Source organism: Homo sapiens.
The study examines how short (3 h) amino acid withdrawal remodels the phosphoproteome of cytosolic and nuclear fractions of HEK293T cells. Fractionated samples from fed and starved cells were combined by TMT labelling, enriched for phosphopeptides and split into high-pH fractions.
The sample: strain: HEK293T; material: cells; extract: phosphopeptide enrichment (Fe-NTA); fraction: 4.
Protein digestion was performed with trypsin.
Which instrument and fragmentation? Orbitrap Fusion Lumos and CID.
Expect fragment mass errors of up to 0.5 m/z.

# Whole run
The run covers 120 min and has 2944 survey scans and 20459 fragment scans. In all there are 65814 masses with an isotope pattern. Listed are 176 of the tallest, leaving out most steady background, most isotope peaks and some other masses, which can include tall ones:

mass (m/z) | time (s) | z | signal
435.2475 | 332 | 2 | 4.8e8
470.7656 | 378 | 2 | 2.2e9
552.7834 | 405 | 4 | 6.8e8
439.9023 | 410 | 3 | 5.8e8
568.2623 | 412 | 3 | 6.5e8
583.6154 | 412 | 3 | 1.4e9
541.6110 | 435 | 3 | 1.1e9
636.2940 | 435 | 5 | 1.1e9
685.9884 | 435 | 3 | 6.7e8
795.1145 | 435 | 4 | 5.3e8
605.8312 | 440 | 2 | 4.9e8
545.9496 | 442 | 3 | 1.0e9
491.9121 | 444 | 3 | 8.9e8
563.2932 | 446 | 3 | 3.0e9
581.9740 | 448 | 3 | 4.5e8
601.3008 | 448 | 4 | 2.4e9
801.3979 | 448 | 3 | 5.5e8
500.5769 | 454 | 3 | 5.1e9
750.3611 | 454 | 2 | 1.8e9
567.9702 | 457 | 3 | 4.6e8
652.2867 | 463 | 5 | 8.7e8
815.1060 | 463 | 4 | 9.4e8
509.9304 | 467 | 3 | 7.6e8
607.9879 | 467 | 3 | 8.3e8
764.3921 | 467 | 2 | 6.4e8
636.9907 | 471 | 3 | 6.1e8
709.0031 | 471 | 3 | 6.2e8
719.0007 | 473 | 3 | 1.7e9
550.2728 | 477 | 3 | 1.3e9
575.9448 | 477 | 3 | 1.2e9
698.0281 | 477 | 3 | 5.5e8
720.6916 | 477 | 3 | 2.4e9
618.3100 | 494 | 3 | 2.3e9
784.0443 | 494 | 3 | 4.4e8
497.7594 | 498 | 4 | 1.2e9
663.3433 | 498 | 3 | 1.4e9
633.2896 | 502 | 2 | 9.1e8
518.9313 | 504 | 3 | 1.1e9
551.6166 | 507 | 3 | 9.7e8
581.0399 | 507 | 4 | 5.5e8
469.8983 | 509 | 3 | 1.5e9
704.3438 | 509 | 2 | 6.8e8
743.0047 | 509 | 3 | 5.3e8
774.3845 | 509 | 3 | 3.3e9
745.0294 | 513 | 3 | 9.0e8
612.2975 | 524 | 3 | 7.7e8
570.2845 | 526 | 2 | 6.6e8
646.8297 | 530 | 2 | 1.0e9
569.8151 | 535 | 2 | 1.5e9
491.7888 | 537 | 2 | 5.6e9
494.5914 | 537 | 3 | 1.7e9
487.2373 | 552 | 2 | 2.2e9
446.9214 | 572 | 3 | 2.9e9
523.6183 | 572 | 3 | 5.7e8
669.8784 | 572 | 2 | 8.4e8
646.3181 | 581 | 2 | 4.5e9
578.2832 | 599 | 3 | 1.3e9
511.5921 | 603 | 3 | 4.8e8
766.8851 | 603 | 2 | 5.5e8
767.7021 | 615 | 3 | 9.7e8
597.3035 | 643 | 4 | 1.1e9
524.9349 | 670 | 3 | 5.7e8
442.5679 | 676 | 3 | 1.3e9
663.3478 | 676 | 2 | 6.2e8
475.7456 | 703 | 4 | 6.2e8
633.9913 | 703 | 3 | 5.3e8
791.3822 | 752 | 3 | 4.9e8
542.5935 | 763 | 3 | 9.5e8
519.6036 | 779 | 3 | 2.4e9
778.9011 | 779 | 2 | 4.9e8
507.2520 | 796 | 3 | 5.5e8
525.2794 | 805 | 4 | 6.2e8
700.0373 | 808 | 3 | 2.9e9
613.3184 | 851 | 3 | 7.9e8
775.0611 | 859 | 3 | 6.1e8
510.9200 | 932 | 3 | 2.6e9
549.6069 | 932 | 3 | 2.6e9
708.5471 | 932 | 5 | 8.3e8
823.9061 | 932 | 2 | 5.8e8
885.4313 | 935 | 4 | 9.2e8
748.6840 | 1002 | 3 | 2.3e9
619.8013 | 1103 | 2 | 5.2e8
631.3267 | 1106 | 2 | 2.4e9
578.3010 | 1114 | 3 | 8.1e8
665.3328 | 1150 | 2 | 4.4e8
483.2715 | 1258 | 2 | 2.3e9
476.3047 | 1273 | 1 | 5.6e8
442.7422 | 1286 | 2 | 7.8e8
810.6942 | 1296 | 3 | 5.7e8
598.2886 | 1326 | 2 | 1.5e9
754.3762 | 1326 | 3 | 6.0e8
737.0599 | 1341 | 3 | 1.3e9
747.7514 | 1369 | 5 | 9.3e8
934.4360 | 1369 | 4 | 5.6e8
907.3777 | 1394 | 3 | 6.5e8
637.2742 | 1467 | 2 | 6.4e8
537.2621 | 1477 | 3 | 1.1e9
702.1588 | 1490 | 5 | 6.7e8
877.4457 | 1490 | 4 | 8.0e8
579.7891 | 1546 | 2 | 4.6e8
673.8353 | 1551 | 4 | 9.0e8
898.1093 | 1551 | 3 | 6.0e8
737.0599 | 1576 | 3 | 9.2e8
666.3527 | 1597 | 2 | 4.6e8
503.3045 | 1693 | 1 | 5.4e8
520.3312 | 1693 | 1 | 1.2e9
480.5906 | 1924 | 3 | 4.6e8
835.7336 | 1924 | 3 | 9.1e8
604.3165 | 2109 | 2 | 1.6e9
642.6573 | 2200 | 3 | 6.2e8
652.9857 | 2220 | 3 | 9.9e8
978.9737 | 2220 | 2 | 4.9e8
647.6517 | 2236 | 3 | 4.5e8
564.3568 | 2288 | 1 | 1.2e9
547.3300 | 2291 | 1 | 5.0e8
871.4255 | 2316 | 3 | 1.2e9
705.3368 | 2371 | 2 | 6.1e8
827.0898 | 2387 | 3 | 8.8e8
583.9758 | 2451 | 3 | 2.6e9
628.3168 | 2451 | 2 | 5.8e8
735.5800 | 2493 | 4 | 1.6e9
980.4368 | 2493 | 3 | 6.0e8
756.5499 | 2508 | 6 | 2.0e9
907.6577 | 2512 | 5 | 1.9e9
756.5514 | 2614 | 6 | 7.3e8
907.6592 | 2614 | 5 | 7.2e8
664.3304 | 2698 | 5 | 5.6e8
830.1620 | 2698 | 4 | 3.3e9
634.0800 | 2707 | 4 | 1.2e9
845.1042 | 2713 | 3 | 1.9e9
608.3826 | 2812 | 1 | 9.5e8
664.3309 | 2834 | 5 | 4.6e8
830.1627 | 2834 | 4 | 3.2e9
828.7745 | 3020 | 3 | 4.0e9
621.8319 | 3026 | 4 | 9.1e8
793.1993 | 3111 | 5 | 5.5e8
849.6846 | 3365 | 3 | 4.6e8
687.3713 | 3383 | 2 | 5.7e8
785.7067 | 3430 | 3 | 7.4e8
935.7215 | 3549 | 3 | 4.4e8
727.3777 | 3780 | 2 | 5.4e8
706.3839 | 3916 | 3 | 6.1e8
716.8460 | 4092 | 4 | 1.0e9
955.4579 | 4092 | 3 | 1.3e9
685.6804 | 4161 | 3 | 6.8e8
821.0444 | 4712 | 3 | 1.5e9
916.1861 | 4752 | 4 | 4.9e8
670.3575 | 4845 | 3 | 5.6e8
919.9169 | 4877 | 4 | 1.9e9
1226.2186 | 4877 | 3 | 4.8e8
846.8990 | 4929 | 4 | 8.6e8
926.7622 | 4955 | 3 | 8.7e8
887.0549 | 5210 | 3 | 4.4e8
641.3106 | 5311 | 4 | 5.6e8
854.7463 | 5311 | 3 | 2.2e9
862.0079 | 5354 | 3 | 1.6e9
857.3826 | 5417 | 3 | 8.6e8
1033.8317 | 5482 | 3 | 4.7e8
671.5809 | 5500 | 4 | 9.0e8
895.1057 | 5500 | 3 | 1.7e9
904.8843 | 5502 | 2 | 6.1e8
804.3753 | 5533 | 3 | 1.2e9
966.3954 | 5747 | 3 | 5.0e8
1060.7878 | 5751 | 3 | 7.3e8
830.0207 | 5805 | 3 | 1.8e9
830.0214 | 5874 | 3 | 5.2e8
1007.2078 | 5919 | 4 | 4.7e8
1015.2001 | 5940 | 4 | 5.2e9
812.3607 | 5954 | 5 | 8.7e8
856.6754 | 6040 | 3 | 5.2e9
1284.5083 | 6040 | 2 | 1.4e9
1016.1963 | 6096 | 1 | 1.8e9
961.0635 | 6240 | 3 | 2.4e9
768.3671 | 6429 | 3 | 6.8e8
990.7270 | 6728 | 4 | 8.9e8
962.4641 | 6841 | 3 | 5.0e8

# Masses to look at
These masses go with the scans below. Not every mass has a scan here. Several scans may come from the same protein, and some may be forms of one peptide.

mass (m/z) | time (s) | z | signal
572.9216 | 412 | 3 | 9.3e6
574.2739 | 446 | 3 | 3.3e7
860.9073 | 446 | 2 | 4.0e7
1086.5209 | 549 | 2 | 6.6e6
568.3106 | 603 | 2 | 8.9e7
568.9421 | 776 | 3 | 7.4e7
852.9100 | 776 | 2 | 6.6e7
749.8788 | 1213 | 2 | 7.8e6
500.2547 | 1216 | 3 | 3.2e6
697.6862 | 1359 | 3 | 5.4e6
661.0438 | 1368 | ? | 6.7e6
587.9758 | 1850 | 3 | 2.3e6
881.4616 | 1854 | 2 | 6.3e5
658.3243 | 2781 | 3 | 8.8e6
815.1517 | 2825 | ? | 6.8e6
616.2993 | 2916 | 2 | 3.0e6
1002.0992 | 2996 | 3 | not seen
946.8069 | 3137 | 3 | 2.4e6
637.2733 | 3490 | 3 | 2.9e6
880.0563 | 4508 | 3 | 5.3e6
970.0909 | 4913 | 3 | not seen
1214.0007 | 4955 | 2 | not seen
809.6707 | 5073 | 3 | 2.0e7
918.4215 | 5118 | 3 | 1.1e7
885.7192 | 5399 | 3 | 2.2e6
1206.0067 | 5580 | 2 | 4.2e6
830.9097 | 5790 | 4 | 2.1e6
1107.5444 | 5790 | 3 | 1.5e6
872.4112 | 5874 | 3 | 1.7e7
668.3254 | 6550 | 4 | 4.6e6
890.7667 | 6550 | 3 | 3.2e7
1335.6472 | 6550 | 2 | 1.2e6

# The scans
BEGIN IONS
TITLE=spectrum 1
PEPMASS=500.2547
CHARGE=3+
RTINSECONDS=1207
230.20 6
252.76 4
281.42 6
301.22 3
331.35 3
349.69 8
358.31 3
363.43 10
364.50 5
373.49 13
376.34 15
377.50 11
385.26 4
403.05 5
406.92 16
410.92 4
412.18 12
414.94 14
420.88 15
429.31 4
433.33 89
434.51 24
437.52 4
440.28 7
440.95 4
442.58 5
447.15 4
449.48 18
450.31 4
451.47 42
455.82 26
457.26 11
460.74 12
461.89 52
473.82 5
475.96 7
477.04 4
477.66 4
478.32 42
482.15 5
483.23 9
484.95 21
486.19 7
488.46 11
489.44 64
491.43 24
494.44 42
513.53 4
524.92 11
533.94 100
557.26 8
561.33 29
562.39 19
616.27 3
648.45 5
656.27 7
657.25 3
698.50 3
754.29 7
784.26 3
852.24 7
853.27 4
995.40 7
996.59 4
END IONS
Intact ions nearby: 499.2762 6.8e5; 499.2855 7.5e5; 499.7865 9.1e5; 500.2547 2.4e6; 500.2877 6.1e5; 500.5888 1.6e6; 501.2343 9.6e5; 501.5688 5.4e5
Fragment ions: 376.34 -> y1, 433.33 -> y2, 561.33 -> y4, 648.45 -> y5, 373.49 -> y6²⁺, 754.29 -> b4, 995.40 -> b7, 533.94 -> b8²⁺, 358.31 -> y1-H2O, 414.94 -> y7-H3PO4²⁺, 440.28 -> b2-H2O, 656.27 -> b4-H3PO4, 420.88 -> b6-H3PO4²⁺, 460.74 -> b6-H2O²⁺, 449.48 -> b7-H3PO4²⁺, 489.44 -> b7-H2O²⁺, 484.95 -> b8-H3PO4²⁺, 524.92 -> b8-H2O²⁺, 513.53 -> b9-H3PO4²⁺, 494.44 -> prec-H2O³⁺, 434.51 -> y2+i, 657.25 -> b4-H3PO4+i, 996.59 -> b7+i
Call: [+229.1629]-LDDT[+79.9663]PSGAGK[+229.1629] [high]

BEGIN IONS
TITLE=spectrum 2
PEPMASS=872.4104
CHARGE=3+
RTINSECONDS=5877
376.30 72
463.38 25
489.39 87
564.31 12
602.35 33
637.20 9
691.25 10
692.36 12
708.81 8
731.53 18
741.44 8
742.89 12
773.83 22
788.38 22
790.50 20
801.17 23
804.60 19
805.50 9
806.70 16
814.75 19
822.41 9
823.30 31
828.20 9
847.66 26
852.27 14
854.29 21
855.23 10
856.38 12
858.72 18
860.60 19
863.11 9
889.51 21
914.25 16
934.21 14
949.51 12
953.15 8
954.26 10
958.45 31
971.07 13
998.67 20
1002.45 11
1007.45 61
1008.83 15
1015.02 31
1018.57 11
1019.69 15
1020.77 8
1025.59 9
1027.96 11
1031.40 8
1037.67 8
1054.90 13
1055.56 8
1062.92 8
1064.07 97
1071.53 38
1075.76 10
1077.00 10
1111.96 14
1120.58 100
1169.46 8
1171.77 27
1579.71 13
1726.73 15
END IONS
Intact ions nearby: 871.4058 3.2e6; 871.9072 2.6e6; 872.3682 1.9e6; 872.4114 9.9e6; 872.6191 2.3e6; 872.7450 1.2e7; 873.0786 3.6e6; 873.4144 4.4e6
Fragment ions: 376.30 -> y1, 489.39 -> y2, 602.35 -> y3, 731.53 -> y4, 788.38 -> y5, 889.51 -> y6, 1018.57 -> y7, 1062.92 -> y16²⁺, 692.36 -> b4, 742.89 -> b10²⁺, 1726.73 -> b12, 914.25 -> b13²⁺, 1007.45 -> b15²⁺, 1064.07 -> b16²⁺, 1120.58 -> b17²⁺, 1579.71 -> b11-H2O, 814.75 -> b12-H3PO4²⁺, 958.45 -> b15-H3PO4²⁺, 998.67 -> b15-H2O²⁺, 1015.02 -> b16-H3PO4²⁺, 1054.90 -> b16-H2O²⁺, 1071.53 -> b17-H3PO4²⁺ or b7-H2O
Call: [+229.1629]-VYLSDS[+79.9663]DNNS[+79.9663]LETGEILK[+229.1629] [very low] or [+229.1629]-VYLS[+79.9663]DS[+79.9663]DNNSLETGEILK[+229.1629] [very low] or [+229.1629]-VY[+79.9663]LS[+79.9663]DSDNNSLETGEILK[+229.1629] [very low] or [+229.1629]-VYLS[+79.9663]DSDNNS[+79.9663]LETGEILK[+229.1629] [very low]

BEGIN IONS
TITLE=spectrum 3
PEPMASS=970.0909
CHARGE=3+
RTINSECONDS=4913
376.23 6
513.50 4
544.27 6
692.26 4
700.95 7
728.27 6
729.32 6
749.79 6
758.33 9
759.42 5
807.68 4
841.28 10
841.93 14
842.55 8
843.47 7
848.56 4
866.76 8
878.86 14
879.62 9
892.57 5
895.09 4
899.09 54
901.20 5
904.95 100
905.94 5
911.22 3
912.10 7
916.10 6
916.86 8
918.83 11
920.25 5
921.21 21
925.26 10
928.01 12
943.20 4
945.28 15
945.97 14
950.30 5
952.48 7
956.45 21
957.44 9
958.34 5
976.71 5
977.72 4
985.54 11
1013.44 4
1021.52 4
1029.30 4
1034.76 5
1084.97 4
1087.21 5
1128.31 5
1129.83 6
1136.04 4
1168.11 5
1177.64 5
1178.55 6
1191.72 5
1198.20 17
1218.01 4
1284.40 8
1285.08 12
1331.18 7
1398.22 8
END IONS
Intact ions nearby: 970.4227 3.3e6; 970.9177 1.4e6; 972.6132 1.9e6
Fragment ions: 376.23 -> y1, 729.32 -> y4, 544.27 -> y7²⁺, 749.79 -> y10²⁺, 728.27 -> b5, 841.28 -> b6, 1013.44 -> b8, 1198.20 -> b19²⁺, 700.95 -> y10-H3PO4²⁺, 758.33 -> y11-H3PO4²⁺, 841.93 -> y12-H3PO4²⁺, 899.09 -> y13-H3PO4²⁺, 1084.97 -> b18-H3PO4²⁺, 1218.01 -> b20-H3PO4²⁺, 928.01 -> b15-H3PO4²⁺ or y14-H3PO4²⁺, 956.45 -> y6 or b7, 985.54 -> y15-H3PO4²⁺ or a8
Call: [+229.1629]-VLSQALN[+0.9840]GDS[+79.9663]DS[+79.9663]EDMLNSEHK[+229.1629] [fairly high]

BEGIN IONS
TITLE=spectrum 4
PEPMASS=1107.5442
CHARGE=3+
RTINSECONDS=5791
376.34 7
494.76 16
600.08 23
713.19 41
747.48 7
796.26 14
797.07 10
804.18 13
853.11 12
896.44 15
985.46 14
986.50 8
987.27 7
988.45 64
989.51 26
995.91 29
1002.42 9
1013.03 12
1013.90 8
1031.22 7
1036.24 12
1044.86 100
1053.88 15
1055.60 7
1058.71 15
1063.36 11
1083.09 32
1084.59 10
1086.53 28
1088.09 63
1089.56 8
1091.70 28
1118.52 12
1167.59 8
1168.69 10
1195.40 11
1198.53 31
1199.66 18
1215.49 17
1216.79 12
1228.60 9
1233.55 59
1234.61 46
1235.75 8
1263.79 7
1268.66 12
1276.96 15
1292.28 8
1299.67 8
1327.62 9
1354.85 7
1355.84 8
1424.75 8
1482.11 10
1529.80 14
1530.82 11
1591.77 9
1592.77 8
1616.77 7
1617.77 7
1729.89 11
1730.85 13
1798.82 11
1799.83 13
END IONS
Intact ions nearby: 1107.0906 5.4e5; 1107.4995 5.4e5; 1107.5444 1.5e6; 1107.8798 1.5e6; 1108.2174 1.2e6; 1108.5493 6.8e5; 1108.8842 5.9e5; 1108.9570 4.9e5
Fragment ions: 376.34 -> y1, 988.45 -> y6, 494.76 -> y6²⁺, 1198.53 -> y8, 600.08 -> y8²⁺, 1327.62 -> y9, 1424.75 -> y10, 713.19 -> y10²⁺, 1591.77 -> y11, 796.26 -> y11²⁺, 853.11 -> y12²⁺, 896.44 -> y13²⁺, 995.91 -> y15²⁺, 1044.86 -> y16²⁺, 1168.69 -> y18²⁺, 1482.11 -> y24²⁺, 985.46 -> b7, 1086.53 -> b8, 1233.55 -> b9, 1529.80 -> b12, 1616.77 -> b13, 1729.89 -> b14, 1084.59 -> y7-NH3, 747.48 -> y11-H3PO4²⁺, 804.18 -> y12-H3PO4²⁺, 1798.82 -> b15-H3PO4, 1013.03 -> b17-H3PO4²⁺, 1118.52 -> y17²⁺ or b19-H3PO4²⁺, 1215.49 -> b20²⁺ or b9-H2O, 986.50 -> b7+i, 989.51 -> y6+i, 1199.66 -> y8+i, 1234.61 -> b9+i, 1530.82 -> b12+i, 1592.77 -> y11+i, 1617.77 -> b13+i, 1730.85 -> b14+i, 1799.83 -> b15-H3PO4+i
Call: [+229.1629]-EPEEGTLTFPAQSLS[+79.9663]PEPLPQEEEK[+229.1629] [high]

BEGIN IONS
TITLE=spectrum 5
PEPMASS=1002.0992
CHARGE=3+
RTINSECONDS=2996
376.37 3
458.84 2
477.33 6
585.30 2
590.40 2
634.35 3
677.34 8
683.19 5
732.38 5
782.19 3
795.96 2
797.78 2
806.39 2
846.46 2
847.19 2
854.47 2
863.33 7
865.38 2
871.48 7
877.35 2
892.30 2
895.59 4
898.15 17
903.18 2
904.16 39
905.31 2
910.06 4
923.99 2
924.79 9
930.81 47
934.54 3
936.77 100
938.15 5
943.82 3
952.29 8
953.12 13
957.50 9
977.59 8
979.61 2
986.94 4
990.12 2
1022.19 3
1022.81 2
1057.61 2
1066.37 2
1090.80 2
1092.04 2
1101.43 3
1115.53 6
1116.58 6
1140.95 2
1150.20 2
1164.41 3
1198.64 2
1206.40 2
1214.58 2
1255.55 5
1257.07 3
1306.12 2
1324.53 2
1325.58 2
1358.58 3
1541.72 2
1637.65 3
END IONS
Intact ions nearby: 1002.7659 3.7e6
Fragment ions: 376.37 -> y1, 477.33 -> y2, 590.40 -> y3, 677.34 -> y4, 806.39 -> y5, 863.33 -> y6, 934.54 -> y7, 1101.43 -> y8, 1214.58 -> y9, 1164.41 -> b16²⁺, 1541.72 -> y12-H3PO4, 953.12 -> y14-NH3²⁺, 1066.37 -> b6-NH3, 634.35 -> b8-H3PO4²⁺, 782.19 -> b10-H3PO4²⁺, 986.94 -> b13-H3PO4²⁺, 1022.19 -> b14-H3PO4²⁺, 1115.53 -> b16-H3PO4²⁺
Call: [+229.1629]-GK[+229.1629]GTNS[+79.9663]S[+79.9663]DS[+79.9663]EELS[+79.9663]AGESITK[+229.1629] [low] or [+229.1629]-GK[+229.1629]GT[+79.9663]NS[+79.9663]SDS[+79.9663]EELS[+79.9663]AGESITK[+229.1629] [very low] or [+229.1629]-GK[+229.1629]GT[+79.9663]NSS[+79.9663]DS[+79.9663]EELS[+79.9663]AGESITK[+229.1629] [very low]

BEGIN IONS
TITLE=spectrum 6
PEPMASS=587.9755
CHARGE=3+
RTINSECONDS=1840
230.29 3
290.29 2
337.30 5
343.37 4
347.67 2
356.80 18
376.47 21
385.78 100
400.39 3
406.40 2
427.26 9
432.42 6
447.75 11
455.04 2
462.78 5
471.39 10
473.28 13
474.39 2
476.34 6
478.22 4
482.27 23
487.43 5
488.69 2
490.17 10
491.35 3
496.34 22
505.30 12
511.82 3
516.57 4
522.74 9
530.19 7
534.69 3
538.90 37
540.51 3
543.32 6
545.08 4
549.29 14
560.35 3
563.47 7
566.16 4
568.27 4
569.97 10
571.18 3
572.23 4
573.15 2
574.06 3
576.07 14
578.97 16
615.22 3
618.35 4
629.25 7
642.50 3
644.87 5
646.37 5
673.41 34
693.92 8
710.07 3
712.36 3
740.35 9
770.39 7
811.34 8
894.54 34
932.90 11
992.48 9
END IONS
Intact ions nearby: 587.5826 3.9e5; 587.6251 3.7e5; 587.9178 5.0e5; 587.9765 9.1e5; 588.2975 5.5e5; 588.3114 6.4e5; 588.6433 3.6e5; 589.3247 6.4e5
Fragment ions: 376.47 -> y1, 505.30 -> y2, 673.41 -> y4, 770.39 -> y5, 385.78 -> y5²⁺, 476.34 -> y6²⁺, 511.82 -> y7²⁺, 646.37 -> y10²⁺, 400.39 -> b2, 471.39 -> b3, 568.27 -> b4, 740.35 -> b6, 811.34 -> b7, 992.48 -> b8, 693.92 -> b12²⁺, 427.26 -> y6-H3PO4²⁺, 462.78 -> y7-H3PO4²⁺, 894.54 -> b8-H3PO4, 447.75 -> b8-H3PO4²⁺, 496.34 -> b9-H3PO4²⁺, 644.87 -> b12-H3PO4²⁺
Call: [+229.1629]-VAAPGDAT[+79.9663]PPAEK[+229.1629] [high]

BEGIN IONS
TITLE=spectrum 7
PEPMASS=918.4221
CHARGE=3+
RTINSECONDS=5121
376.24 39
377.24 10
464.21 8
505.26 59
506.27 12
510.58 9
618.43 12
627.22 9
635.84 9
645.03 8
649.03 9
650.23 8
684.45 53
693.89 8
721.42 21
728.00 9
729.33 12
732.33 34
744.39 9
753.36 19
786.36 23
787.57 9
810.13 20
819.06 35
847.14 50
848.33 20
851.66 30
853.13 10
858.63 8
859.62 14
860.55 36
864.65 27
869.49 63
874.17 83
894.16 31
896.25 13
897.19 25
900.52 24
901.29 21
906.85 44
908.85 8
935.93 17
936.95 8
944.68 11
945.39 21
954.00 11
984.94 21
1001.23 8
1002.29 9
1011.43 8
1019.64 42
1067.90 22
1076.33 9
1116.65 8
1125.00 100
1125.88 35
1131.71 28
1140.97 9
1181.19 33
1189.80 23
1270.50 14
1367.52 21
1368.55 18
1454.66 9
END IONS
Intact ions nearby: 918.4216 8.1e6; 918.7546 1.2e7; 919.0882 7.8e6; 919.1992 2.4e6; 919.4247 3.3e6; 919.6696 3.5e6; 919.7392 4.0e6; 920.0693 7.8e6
Fragment ions: 376.24 -> y1, 505.26 -> y2, 618.43 -> y3, 732.33 -> y4, 847.14 -> y5, 1019.64 -> y7, 693.89 -> y10²⁺, 729.33 -> y11²⁺, 908.85 -> y14²⁺, 1181.19 -> y19²⁺, 464.21 -> b2, 721.42 -> b4, 1367.52 -> b10, 684.45 -> b10²⁺, 1454.66 -> b11, 728.00 -> b11²⁺, 954.00 -> b15²⁺, 1011.43 -> b16²⁺, 1125.00 -> b18²⁺, 1189.80 -> b19²⁺, 645.03 -> y10-H3PO4²⁺, 819.06 -> b13-H3PO4²⁺, 869.49 -> b14-H3PO4²⁺, 377.24 -> y1+i, 506.27 -> y2+i, 848.33 -> y5+i, 1368.55 -> b10+i
Call: [+229.1629]-YAWASEEDDASS[+79.9663]LTADNLEK[+229.1629] [fairly high] or [+229.1629]-YAWASEEDDAS[+79.9663]SLTADNLEK[+229.1629] [very low]

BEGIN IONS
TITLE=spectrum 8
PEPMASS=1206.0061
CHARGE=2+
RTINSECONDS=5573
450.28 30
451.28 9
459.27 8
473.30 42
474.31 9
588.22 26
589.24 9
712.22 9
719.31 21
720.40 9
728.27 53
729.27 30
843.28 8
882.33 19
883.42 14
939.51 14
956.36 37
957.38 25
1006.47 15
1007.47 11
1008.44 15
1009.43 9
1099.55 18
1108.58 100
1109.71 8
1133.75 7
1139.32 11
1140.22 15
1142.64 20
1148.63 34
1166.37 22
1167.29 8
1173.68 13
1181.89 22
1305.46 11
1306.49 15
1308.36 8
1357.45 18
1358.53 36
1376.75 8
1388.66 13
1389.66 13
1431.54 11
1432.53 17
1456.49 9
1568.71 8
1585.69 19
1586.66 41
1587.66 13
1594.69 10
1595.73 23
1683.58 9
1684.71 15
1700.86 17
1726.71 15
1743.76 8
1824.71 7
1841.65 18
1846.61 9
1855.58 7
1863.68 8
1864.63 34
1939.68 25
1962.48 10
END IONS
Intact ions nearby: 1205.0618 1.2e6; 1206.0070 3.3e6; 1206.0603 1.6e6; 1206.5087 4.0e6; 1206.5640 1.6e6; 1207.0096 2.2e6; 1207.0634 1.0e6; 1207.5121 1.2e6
Fragment ions: 450.28 -> y3, 728.27 -> y5, 843.28 -> y6, 956.36 -> y7, 1305.46 -> y10, 459.27 -> b3, 588.22 -> b4, 719.31 -> b5, 882.33 -> b6, 939.51 -> b7, 1568.71 -> b12, 1683.58 -> b13, 1846.61 -> b14, 1431.54 -> y12-H3PO4, 1594.69 -> y13-H3PO4, 1008.44 -> b8-H3PO4, 1357.45 -> b11-H3PO4, 1585.69 -> b13-H3PO4, 1863.68 -> b15-H3PO4, 451.28 -> y3+i, 589.24 -> b4+i, 720.40 -> b5+i, 729.27 -> y5+i, 957.38 -> y7+i, 1009.43 -> b8-H3PO4+i
Call: [+229.1629]-SAAEMYGS[+79.9663]SFDLDYDFQR [low] or [+229.1629]-SAAEMYGSS[+79.9663]FDLDYDFQR [very low]

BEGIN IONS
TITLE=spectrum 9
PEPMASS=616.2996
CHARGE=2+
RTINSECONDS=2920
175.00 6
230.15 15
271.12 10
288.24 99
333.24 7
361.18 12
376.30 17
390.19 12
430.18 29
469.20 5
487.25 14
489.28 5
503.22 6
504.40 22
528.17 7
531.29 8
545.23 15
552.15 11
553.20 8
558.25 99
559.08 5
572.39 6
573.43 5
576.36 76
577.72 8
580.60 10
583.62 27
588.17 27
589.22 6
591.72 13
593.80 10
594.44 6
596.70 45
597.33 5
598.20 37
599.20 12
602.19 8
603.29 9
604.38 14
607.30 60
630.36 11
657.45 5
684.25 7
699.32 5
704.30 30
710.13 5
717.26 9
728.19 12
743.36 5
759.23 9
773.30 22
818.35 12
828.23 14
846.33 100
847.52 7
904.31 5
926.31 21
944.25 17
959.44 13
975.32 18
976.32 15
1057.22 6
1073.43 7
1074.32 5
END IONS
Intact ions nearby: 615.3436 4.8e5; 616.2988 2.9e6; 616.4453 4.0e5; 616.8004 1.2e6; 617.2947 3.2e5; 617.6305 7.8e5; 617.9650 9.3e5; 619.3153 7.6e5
Fragment ions: 175.00 -> y1, 288.24 -> y2, 504.40 -> y4, 603.29 -> y5, 704.30 -> y6, 361.18 -> b1, 528.17 -> b2, 728.19 -> b4, 944.25 -> b6, 271.12 -> y2-NH3, 487.25 -> y4-NH3, 773.30 -> y7-H3PO4, 430.18 -> b2-H3PO4, 531.29 -> b3-H3PO4, 630.36 -> b4-H3PO4, 717.26 -> b5-H3PO4, 846.33 -> b6-H3PO4, 926.31 -> b6-H2O, 959.44 -> b7-H3PO4, 333.24 -> a1, 607.30 -> prec-H2O²⁺, 847.52 -> b6-H3PO4+i
Call: [+229.1629]-MS[+79.9663]TVSELR [fairly high]

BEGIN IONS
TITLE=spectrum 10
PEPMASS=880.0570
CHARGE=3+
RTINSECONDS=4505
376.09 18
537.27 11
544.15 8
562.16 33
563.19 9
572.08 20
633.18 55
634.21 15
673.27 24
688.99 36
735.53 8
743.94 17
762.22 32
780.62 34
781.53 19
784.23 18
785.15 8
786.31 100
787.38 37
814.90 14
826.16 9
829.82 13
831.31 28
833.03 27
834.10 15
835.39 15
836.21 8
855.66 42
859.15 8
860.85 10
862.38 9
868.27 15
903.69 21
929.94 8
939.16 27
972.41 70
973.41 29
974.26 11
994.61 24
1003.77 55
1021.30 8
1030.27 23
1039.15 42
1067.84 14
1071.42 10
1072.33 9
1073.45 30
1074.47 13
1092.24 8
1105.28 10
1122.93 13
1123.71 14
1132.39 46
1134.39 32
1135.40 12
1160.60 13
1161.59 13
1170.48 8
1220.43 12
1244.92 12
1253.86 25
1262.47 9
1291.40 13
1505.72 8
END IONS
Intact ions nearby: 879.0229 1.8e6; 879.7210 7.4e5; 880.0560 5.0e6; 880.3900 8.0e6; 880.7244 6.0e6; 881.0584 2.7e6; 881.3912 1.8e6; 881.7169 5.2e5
Fragment ions: 376.09 -> y4, 562.16 -> y6, 633.18 -> y7, 762.22 -> y8, 1134.39 -> y12, 1262.47 -> y13, 572.08 -> b3, 673.27 -> b4, 786.31 -> b5, 972.41 -> b6, 1073.45 -> b7, 688.99 -> b10²⁺, 939.16 -> b15²⁺, 1003.77 -> b16²⁺, 1039.15 -> b17²⁺, 1067.84 -> b18²⁺, 1132.39 -> b19²⁺, 743.94 -> b11-H2O²⁺, 829.82 -> b13-H2O²⁺, 929.94 -> b15-H2O²⁺, 1122.93 -> b19-H2O²⁺, 1160.60 -> b8 or b20²⁺, 563.19 -> y6+i, 634.21 -> y7+i, 787.38 -> b5+i, 973.41 -> b6+i, 1074.47 -> b7+i, 1135.40 -> y12+i
Call: [+229.1629]-DNLTLWTSDTQGDEAEAGEGGEN [high]

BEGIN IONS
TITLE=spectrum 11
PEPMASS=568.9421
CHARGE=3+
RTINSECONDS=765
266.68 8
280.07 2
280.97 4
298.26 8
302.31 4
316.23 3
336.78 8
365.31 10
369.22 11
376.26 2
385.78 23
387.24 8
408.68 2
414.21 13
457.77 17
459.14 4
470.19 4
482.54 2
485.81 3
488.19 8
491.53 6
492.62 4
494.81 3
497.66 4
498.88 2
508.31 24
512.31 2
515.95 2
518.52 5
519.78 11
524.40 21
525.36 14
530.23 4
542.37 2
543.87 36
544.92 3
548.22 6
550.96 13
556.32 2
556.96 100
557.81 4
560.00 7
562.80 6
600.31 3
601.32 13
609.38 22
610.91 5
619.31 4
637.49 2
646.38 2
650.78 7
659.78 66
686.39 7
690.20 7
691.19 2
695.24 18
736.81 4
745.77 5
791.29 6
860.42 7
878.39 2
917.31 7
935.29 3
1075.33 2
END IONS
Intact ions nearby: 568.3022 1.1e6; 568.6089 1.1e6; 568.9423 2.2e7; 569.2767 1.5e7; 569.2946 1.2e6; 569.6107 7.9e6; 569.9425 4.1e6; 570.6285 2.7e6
Fragment ions: 376.26 -> y1, 385.78 -> y4²⁺, 414.21 -> y5²⁺, 457.77 -> y6²⁺, 508.31 -> y7²⁺, 543.87 -> y8²⁺, 609.38 -> y9²⁺, 659.78 -> y10²⁺, 695.24 -> y11²⁺, 316.23 -> b3, 488.19 -> b5, 619.31 -> b6, 690.20 -> b7, 791.29 -> b8, 878.39 -> b9, 935.29 -> b10, 365.31 -> y5-H3PO4²⁺, 494.81 -> y8-H3PO4²⁺, 610.91 -> y10-H3PO4²⁺, 646.38 -> y11-H3PO4²⁺, 369.22 -> b4-H2O, 470.19 -> b5-H2O, 601.32 -> b6-H2O, 1075.33 -> b12-H3PO4, 691.19 -> b7+i
Call: [+42.0106]-ATTATMATSGS[+79.9663]ARK[+229.1629] [high]

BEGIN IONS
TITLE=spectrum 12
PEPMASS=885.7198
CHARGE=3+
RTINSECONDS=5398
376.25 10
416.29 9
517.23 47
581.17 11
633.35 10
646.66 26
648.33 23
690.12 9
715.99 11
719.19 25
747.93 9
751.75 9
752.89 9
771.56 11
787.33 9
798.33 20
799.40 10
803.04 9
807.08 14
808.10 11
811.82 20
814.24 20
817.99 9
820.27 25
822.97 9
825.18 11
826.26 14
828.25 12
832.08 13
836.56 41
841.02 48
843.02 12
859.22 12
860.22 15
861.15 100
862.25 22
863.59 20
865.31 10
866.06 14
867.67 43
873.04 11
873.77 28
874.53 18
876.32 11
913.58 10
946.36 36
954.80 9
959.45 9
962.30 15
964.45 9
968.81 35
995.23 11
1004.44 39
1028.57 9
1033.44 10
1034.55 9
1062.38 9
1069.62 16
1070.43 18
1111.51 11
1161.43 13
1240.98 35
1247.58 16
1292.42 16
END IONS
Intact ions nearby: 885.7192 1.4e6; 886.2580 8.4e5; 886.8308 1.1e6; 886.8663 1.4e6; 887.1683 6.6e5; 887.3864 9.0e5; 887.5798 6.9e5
Fragment ions: 416.29 -> y3, 517.23 -> y4, 648.33 -> y5, 719.19 -> y6, 962.30 -> y8, 747.93 -> y12²⁺, 811.82 -> y13²⁺, 859.22 -> b5, 946.36 -> b6, 1033.44 -> b7, 1161.43 -> b8, 1292.42 -> b9, 968.81 -> b14²⁺, 1004.44 -> b15²⁺, 1240.98 -> b19²⁺, 633.35 -> y11-H3PO4²⁺, 798.33 -> b12-H3PO4²⁺, 1111.51 -> b17-H2O²⁺
Call: [+229.1629]-EEEELSSQMSS[+79.9663]FNEAMTQIR [medium] or [+229.1629]-EEEELSSQMS[+79.9663]SFNEAMTQIR [very low]

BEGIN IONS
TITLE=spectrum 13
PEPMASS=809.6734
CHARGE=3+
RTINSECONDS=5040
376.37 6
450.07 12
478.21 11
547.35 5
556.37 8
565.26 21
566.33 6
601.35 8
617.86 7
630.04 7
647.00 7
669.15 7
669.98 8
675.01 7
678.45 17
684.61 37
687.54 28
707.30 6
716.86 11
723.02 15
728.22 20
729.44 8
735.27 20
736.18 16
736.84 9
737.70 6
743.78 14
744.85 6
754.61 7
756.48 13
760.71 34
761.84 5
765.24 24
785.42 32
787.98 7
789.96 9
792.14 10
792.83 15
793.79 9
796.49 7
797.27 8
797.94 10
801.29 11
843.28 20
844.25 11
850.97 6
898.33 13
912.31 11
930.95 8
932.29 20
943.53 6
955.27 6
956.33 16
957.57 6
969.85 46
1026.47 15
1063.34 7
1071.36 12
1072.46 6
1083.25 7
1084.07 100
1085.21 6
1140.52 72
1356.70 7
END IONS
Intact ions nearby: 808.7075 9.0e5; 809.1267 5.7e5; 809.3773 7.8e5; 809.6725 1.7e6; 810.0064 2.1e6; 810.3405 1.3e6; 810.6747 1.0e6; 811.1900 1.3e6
Fragment ions: 450.07 -> y3, 565.26 -> y4, 728.22 -> y5, 843.28 -> y6, 956.33 -> y7, 1071.36 -> y8, 736.84 -> y11²⁺, 765.24 -> y12²⁺, 735.27 -> b5, 898.33 -> b6, 955.27 -> b7, 792.83 -> b12²⁺, 932.29 -> b14²⁺, 797.94 -> y13-H3PO4²⁺, 556.37 -> b9-H3PO4²⁺, 743.78 -> b12-H3PO4²⁺, 801.29 -> b13-H3PO4²⁺, 707.30 -> a5, 687.54 -> b11-H3PO4²⁺ or y11-H3PO4²⁺, 566.33 -> y4+i, 844.25 -> y6+i, 1072.46 -> y8+i
Call: [+229.1629]-SAAEM[+15.9949]YGS[+79.9663]SFDLDYDFQR [low] or [+229.1629]-SAAEM[+15.9949]YGSS[+79.9663]FDLDYDFQR [low]

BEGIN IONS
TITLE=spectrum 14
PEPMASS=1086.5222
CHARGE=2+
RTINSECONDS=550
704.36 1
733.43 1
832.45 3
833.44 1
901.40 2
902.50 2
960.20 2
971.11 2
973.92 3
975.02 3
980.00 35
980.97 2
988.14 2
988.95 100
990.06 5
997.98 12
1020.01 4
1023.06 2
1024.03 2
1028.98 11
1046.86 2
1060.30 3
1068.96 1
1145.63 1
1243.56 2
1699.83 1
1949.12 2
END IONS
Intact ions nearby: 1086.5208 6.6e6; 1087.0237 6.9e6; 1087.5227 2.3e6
Fragment ions: 733.43 -> y2, 988.95 -> y5-H3PO4, 901.40 -> b6-H3PO4, 990.06 -> y5-H3PO4+i
Call: [+229.1629]-SEEEQS[+79.9663]SS[+79.9663]SVK[+229.1629]K[+229.1629] [very low] or [+229.1629]-SEEEQSSS[+79.9663]S[+79.9663]VK[+229.1629]K[+229.1629] [very low] or [+229.1629]-SEEEQSS[+79.9663]SS[+79.9663]VK[+229.1629]K[+229.1629] [very low] or [+229.1629]-SEEEQS[+79.9663]S[+79.9663]SSVK[+229.1629]K[+229.1629] [very low]

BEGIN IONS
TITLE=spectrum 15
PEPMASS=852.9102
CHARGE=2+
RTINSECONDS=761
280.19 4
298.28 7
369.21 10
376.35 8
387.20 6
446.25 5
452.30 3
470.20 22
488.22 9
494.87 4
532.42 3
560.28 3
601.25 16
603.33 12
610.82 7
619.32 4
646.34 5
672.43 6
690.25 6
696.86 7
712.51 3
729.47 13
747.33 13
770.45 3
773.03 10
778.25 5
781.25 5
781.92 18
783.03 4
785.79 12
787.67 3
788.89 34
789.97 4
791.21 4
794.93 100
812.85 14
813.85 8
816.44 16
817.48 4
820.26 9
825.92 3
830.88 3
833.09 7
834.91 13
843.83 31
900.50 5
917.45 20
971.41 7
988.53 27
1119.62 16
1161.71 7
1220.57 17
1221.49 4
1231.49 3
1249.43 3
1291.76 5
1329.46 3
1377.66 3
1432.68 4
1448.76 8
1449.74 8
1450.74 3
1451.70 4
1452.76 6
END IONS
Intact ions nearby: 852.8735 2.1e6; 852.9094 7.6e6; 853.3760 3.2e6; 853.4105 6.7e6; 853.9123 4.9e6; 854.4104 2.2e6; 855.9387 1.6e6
The same neutral mass as scan 11, in a different charge state and at about the same time. Recurring here: scan 11's b5, b6, b7 and y1.
Fragment ions: 376.35 -> y1, 532.42 -> y2, 603.33 -> y3, 770.45 -> y4, 387.20 -> b4, 488.22 -> b5, 619.32 -> b6, 690.25 -> b7, 1329.46 -> b13, 672.43 -> y4-H3PO4, 729.47 -> y5-H3PO4, 816.44 -> y6-H3PO4, 988.53 -> y8-H3PO4, 494.87 -> y8-H3PO4²⁺, 1119.62 -> y9-H3PO4, 560.28 -> y9-H3PO4²⁺, 1220.57 -> y10-H3PO4, 610.82 -> y10-H3PO4²⁺, 1291.76 -> y11-H3PO4, 646.34 -> y11-H3PO4²⁺, 696.86 -> y12-H3PO4²⁺, 747.33 -> y13-H3PO4²⁺, 298.28 -> b3-H2O, 369.21 -> b4-H2O, 470.20 -> b5-H2O, 601.25 -> b6-H2O, 1231.49 -> b13-H3PO4, 917.45 -> y7-H3PO4 or b10-H2O, 843.83 -> prec-H2O²⁺, 817.48 -> y6-H3PO4+i, 1221.49 -> y10-H3PO4+i
Call: [+42.0106]-ATTATMATSGS[+79.9663]ARK[+229.1629] [fairly high]

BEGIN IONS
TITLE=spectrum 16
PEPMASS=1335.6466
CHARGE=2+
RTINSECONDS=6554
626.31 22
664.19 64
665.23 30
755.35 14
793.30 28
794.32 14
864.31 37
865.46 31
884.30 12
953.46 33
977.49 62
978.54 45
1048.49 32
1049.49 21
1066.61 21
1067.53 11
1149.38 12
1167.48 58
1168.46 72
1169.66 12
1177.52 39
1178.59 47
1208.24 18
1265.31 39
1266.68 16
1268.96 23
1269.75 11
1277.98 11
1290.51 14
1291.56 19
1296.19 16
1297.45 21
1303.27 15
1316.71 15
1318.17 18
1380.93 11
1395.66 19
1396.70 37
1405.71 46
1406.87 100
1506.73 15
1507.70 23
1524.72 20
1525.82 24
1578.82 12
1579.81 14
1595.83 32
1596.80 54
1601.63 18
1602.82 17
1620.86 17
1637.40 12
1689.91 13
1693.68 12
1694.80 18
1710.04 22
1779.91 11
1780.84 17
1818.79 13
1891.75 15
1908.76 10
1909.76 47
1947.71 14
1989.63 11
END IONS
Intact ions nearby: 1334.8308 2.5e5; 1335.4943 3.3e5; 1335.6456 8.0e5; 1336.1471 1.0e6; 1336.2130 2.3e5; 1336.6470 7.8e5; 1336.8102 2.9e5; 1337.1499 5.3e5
Fragment ions: 626.31 -> y3, 755.35 -> y4, 884.30 -> y5, 1693.68 -> y12, 664.19 -> b4, 793.30 -> b5, 864.31 -> b6, 977.49 -> b7, 1048.49 -> b8, 1177.52 -> b9, 1290.51 -> b10, 1405.71 -> b11, 1506.73 -> b12, 953.46 -> y6-H3PO4, 1167.48 -> y8-H3PO4, 1395.66 -> y10-H3PO4, 1524.72 -> y11-H3PO4, 1595.83 -> y12-H3PO4, 1779.91 -> y14-H3PO4, 1908.76 -> y15-H3PO4, 665.23 -> b4+i, 794.32 -> b5+i, 978.54 -> b7+i, 1049.49 -> b8+i
Call: [+229.1629]-TAFDEAIAELDTLS[+79.9663]EESYK[+229.1629] [high]

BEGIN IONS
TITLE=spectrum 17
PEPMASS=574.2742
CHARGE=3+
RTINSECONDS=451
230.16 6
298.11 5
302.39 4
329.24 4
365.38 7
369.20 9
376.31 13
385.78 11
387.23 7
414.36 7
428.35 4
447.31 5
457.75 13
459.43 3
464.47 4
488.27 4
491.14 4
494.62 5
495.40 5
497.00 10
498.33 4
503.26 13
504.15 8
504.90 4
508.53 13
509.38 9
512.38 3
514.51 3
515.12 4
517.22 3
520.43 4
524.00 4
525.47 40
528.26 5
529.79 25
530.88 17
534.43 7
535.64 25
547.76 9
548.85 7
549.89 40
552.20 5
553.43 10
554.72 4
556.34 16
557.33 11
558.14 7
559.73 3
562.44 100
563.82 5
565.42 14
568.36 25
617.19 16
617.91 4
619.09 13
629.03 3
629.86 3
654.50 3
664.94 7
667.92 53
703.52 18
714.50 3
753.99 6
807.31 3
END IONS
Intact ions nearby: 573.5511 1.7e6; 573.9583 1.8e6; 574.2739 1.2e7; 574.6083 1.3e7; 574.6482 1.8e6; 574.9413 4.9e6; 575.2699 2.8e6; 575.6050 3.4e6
Relative to scan 15, the neutral mass is about 15.99 Da heavier. The peaks in common include that scan's b4, b5 and y1.
Fragment ions: 376.31 -> y1, 385.78 -> y4²⁺, 457.75 -> y6²⁺, 508.53 -> y7²⁺, 667.92 -> y10²⁺, 703.52 -> y11²⁺, 753.99 -> y12²⁺, 503.26 -> y12³⁺, 387.23 -> b4, 488.27 -> b5, 807.31 -> b8, 619.09 -> y10-H3PO4²⁺, 369.20 -> b4-H2O, 617.19 -> b6-H2O or y9²⁺
Call: [+42.0106]-ATTATM[+15.9949]ATSGS[+79.9663]ARK[+229.1629] [fairly high]

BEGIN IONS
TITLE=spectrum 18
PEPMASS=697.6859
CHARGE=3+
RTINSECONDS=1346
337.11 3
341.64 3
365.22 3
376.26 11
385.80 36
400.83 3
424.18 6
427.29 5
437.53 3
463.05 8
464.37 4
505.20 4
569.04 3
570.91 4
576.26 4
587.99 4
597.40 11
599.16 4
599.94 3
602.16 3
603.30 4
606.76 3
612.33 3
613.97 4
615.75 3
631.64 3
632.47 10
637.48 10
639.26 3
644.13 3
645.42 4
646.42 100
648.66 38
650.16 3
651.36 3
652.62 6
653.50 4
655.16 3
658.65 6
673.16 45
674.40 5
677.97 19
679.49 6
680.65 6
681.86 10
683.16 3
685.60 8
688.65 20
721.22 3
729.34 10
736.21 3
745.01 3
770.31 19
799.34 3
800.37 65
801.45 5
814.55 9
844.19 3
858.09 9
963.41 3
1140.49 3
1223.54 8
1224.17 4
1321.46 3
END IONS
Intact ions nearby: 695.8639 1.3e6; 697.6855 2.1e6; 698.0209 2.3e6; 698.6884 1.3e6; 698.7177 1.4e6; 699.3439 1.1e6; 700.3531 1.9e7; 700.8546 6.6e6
Against scan 6, this peptide measures about 329.13 Da heavier. Recurring here: that scan's y1, y2, y4, y5, y5²⁺ and y10²⁺. Moved by the same mass: that scan's b2 to 729.34 (b5 here), b3 to 800.37 (b6 here), b7 to 1140.49 (b10 here), b8 to 1321.46 (b11 here).
Fragment ions: 376.26 -> y1, 505.20 -> y2, 576.26 -> y3, 673.16 -> y4, 770.31 -> y5, 385.80 -> y5²⁺, 646.42 -> y10²⁺, 681.86 -> y11²⁺, 729.34 -> b5, 800.37 -> b6, 1140.49 -> b10, 570.91 -> b10²⁺, 1321.46 -> b11, 463.05 -> y7-H3PO4²⁺, 597.40 -> y10-H3PO4²⁺, 637.48 -> y10-H2O²⁺, 1223.54 -> b11-H3PO4, 612.33 -> b11-H3PO4²⁺, 745.01 -> b14-H3PO4²⁺, 801.45 -> b6+i
Call: [+229.1629]-QSNVAAPGDAT[+79.9663]PPAEK[+229.1629] [high]

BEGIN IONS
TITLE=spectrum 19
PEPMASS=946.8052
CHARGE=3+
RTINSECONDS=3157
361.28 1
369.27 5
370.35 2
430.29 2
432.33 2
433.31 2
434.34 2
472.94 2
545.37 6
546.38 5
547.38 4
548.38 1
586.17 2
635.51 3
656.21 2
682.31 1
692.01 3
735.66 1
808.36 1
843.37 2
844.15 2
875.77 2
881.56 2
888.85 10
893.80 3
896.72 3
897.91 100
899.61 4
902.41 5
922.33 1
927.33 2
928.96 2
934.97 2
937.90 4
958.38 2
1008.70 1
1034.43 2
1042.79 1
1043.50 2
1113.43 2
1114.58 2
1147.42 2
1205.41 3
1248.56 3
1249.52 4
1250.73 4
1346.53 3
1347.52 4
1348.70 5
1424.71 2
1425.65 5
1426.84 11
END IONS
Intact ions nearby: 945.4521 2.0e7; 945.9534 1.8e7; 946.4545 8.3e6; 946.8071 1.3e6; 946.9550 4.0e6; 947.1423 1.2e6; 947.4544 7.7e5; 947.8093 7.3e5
Fragment ions: 430.29 -> y4, 656.21 -> y6, 692.01 -> b8²⁺, 888.85 -> b20³⁺, 1034.43 -> y9-H2O
Call: [+229.1629]-EK[+229.1629]VEPEVLSTDTQTS[+79.9663]PEPGTR [medium]

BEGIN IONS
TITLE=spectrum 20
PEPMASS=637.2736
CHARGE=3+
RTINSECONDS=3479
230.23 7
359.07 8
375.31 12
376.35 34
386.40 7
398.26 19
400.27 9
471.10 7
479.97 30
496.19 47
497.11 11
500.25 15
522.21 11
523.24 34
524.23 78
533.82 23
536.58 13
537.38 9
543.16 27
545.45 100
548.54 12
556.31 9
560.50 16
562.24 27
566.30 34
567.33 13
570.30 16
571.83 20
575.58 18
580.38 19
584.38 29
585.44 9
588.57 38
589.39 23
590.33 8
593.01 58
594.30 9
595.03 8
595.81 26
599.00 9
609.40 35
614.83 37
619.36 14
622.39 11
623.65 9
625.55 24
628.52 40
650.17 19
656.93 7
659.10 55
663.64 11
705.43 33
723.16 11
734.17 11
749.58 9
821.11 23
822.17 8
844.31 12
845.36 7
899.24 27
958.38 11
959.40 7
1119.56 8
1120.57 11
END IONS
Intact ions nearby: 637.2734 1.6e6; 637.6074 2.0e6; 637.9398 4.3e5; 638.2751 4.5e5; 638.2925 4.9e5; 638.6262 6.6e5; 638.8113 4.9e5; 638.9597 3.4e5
Fragment ions: 496.19 -> y4, 734.17 -> y6, 821.11 -> y7, 533.82 -> y9²⁺, 400.27 -> b2, 584.38 -> b4, 844.31 -> b6, 958.38 -> b7, 479.97 -> b7²⁺, 545.45 -> b8²⁺, 588.57 -> b9²⁺, 398.26 -> y4-H3PO4, 623.65 -> b10-H3PO4²⁺, 659.10 -> b11-H3PO4²⁺, 566.30 -> b4-H2O or y10-H3PO4²⁺, 614.83 -> y11-H3PO4²⁺ or y10²⁺, 663.64 -> y11²⁺ or b10-H2O²⁺, 497.11 -> y4+i, 585.44 -> b4+i, 822.17 -> y7+i, 845.36 -> b6+i, 959.40 -> b7+i
Call: [+229.1629]-GLPSPYNMSS[+79.9663]APGS[+79.9663]R [low] or [+229.1629]-GLPSPYNMS[+79.9663]SAPGS[+79.9663]R [low]

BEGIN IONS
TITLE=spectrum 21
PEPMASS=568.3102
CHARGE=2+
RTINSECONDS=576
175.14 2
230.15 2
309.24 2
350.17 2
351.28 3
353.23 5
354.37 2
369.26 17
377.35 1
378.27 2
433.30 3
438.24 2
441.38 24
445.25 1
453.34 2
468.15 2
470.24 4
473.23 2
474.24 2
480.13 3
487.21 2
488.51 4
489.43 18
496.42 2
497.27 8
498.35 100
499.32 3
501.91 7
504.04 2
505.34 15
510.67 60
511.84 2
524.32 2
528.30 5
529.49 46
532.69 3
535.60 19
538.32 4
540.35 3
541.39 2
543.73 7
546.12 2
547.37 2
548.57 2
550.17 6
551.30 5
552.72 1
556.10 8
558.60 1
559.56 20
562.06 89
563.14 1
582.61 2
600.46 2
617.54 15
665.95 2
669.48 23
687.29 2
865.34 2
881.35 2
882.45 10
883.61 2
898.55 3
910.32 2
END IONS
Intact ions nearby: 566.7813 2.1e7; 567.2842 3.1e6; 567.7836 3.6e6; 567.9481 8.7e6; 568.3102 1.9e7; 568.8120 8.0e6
Fragment ions: 470.24 -> y4, 351.28 -> y3-H2O, 453.34 -> y4-NH3, 669.48 -> b4-H3PO4, 369.26 -> y3 or a1, 559.56 -> prec-H2O²⁺
Call: [+229.1629]-S[+79.9663]IRTPPR [very low] or [+229.1629]-SIRT[+79.9663]PPR [very low]

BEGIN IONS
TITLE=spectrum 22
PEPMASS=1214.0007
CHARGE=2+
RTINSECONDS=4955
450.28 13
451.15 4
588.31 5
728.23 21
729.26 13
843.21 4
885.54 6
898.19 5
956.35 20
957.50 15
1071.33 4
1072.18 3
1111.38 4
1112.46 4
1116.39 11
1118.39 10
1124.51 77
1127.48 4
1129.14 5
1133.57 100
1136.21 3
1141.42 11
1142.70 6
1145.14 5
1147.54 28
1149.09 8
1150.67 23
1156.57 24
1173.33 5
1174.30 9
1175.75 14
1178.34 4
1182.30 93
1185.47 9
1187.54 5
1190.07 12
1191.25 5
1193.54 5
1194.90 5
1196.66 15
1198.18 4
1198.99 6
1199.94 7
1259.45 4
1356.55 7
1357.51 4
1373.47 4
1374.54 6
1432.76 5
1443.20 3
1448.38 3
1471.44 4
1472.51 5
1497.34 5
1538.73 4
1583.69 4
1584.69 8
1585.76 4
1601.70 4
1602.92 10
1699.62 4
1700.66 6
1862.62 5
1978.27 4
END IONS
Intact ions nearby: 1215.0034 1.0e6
Fragment ions: 450.28 -> y3, 728.23 -> y5, 956.35 -> y7, 1472.51 -> y11, 588.31 -> b4, 1356.55 -> b10, 1471.44 -> b11, 1584.69 -> b12, 1699.62 -> b13, 1862.62 -> b14, 1374.54 -> y11-H3PO4, 1111.38 -> b9-H3PO4, 1373.47 -> b11-H3PO4, 1601.70 -> b13-H3PO4, 451.15 -> y3+i, 729.26 -> y5+i, 957.50 -> y7+i, 1112.46 -> b9-H3PO4+i, 1357.51 -> b10+i, 1585.76 -> b12+i
Call: [+229.1629]-SAAEM[+15.9949]YGS[+79.9663]SFDLDYDFQR [low] or [+229.1629]-SAAEM[+15.9949]YGSS[+79.9663]FDLDYDFQR [very low]

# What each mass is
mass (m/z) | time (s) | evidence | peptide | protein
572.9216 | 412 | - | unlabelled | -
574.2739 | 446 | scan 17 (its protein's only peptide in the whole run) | [+42.0106]-ATTATM[+15.9949]ATSGS[+79.9663]ARK[+229.1629] | EIF4A3 (rests on one peptide)
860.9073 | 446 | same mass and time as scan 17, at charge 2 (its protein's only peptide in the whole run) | [+42.0106]-ATTATM[+15.9949]ATSGS[+79.9663]ARK[+229.1629] | EIF4A3 (rests on one peptide)
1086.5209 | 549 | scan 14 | [+229.1629]-SEEEQS[+79.9663]SS[+79.9663]SVK[+229.1629]K[+229.1629] (only a guess) | HNRNPC, if the peptide is right
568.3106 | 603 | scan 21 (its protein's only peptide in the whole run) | [+229.1629]-S[+79.9663]IRTPPR (only a guess) | PRAMEF15 (or a close relative), if the peptide is right (rests on one peptide)
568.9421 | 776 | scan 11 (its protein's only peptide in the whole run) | [+42.0106]-ATTATMATSGS[+79.9663]ARK[+229.1629] | EIF4A3 (rests on one peptide)
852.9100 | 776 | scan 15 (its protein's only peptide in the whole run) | [+42.0106]-ATTATMATSGS[+79.9663]ARK[+229.1629] | EIF4A3 (rests on one peptide)
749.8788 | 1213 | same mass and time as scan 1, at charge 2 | [+229.1629]-LDDT[+79.9663]PSGAGK[+229.1629] | CBX8
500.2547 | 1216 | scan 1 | [+229.1629]-LDDT[+79.9663]PSGAGK[+229.1629] | CBX8
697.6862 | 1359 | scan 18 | [+229.1629]-QSNVAAPGDAT[+79.9663]PPAEK[+229.1629] | PPP1R10
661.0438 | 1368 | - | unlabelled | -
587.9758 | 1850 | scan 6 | [+229.1629]-VAAPGDAT[+79.9663]PPAEK[+229.1629] | PPP1R10
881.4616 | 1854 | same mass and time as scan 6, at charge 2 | [+229.1629]-VAAPGDAT[+79.9663]PPAEK[+229.1629] | PPP1R10
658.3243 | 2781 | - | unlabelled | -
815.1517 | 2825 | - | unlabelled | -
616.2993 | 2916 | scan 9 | [+229.1629]-MS[+79.9663]TVSELR | KIF2C
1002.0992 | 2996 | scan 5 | [+229.1629]-GK[+229.1629]GTNS[+79.9663]S[+79.9663]DS[+79.9663]EELS[+79.9663]AGESITK[+229.1629] (site uncertain) | ARID4B
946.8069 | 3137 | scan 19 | [+229.1629]-EK[+229.1629]VEPEVLSTDTQTS[+79.9663]PEPGTR (uncertain) | KDM5A, if the peptide is right
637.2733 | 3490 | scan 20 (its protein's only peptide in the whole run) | [+229.1629]-GLPSPYNMSS[+79.9663]APGS[+79.9663]R (site uncertain) | DSP (rests on one peptide)
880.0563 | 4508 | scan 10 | [+229.1629]-DNLTLWTSDTQGDEAEAGEGGEN | YWHAZ
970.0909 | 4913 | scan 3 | [+229.1629]-VLSQALN[+0.9840]GDS[+79.9663]DS[+79.9663]EDMLNSEHK[+229.1629] | BRWD1
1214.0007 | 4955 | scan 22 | [+229.1629]-SAAEM[+15.9949]YGS[+79.9663]SFDLDYDFQR (site uncertain) | a variant or close relative of HNRNPC
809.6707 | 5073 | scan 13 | [+229.1629]-SAAEM[+15.9949]YGS[+79.9663]SFDLDYDFQR (site uncertain) | a variant or close relative of HNRNPC
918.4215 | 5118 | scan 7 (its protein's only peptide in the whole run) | [+229.1629]-YAWASEEDDASS[+79.9663]LTADNLEK[+229.1629] (site uncertain) | a variant or close relative of CEP131 (rests on one peptide)
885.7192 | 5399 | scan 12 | [+229.1629]-EEEELSSQMSS[+79.9663]FNEAMTQIR (site uncertain) | KIF2C
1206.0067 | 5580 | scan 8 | [+229.1629]-SAAEMYGS[+79.9663]SFDLDYDFQR (site uncertain) | a variant or close relative of HNRNPC
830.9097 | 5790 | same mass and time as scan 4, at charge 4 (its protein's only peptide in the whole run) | [+229.1629]-EPEEGTLTFPAQSLS[+79.9663]PEPLPQEEEK[+229.1629] | APBB1 (rests on one peptide)
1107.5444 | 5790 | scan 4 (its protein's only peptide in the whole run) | [+229.1629]-EPEEGTLTFPAQSLS[+79.9663]PEPLPQEEEK[+229.1629] | APBB1 (rests on one peptide)
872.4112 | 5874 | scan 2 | [+229.1629]-VYLSDS[+79.9663]DNNS[+79.9663]LETGEILK[+229.1629] (site uncertain) | BRWD1
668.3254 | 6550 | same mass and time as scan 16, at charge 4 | [+229.1629]-TAFDEAIAELDTLS[+79.9663]EESYK[+229.1629] | YWHAZ
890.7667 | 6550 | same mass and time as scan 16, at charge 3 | [+229.1629]-TAFDEAIAELDTLS[+79.9663]EESYK[+229.1629] | YWHAZ
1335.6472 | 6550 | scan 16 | [+229.1629]-TAFDEAIAELDTLS[+79.9663]EESYK[+229.1629] | YWHAZ

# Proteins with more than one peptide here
- Scans 2 and 3: 2 peptides of Bromodomain and WD repeat-containing protein 1 (BRWD1, Q9NSI6). These scans cover residues 1602-1619 and 2009-2029 of its 2320 residues.
- Scans 6 and 18: 2 peptides of Serine/threonine-protein phosphatase 1 regulatory subunit 10 (PPP1R10, Q96QC0). These scans cover residues 246-261 of its 940 residues.
- Scans 9 and 12: 2 peptides of Kinesin-like protein KIF2C (KIF2C, Q99661). These scans cover residues 114-121 and 623-642 of its 725 residues.
- Scans 10 and 16: 2 peptides of 14-3-3 protein zeta/delta (YWHAZ, P63104). These scans cover residues 194-212 and 223-245 of its 245 residues.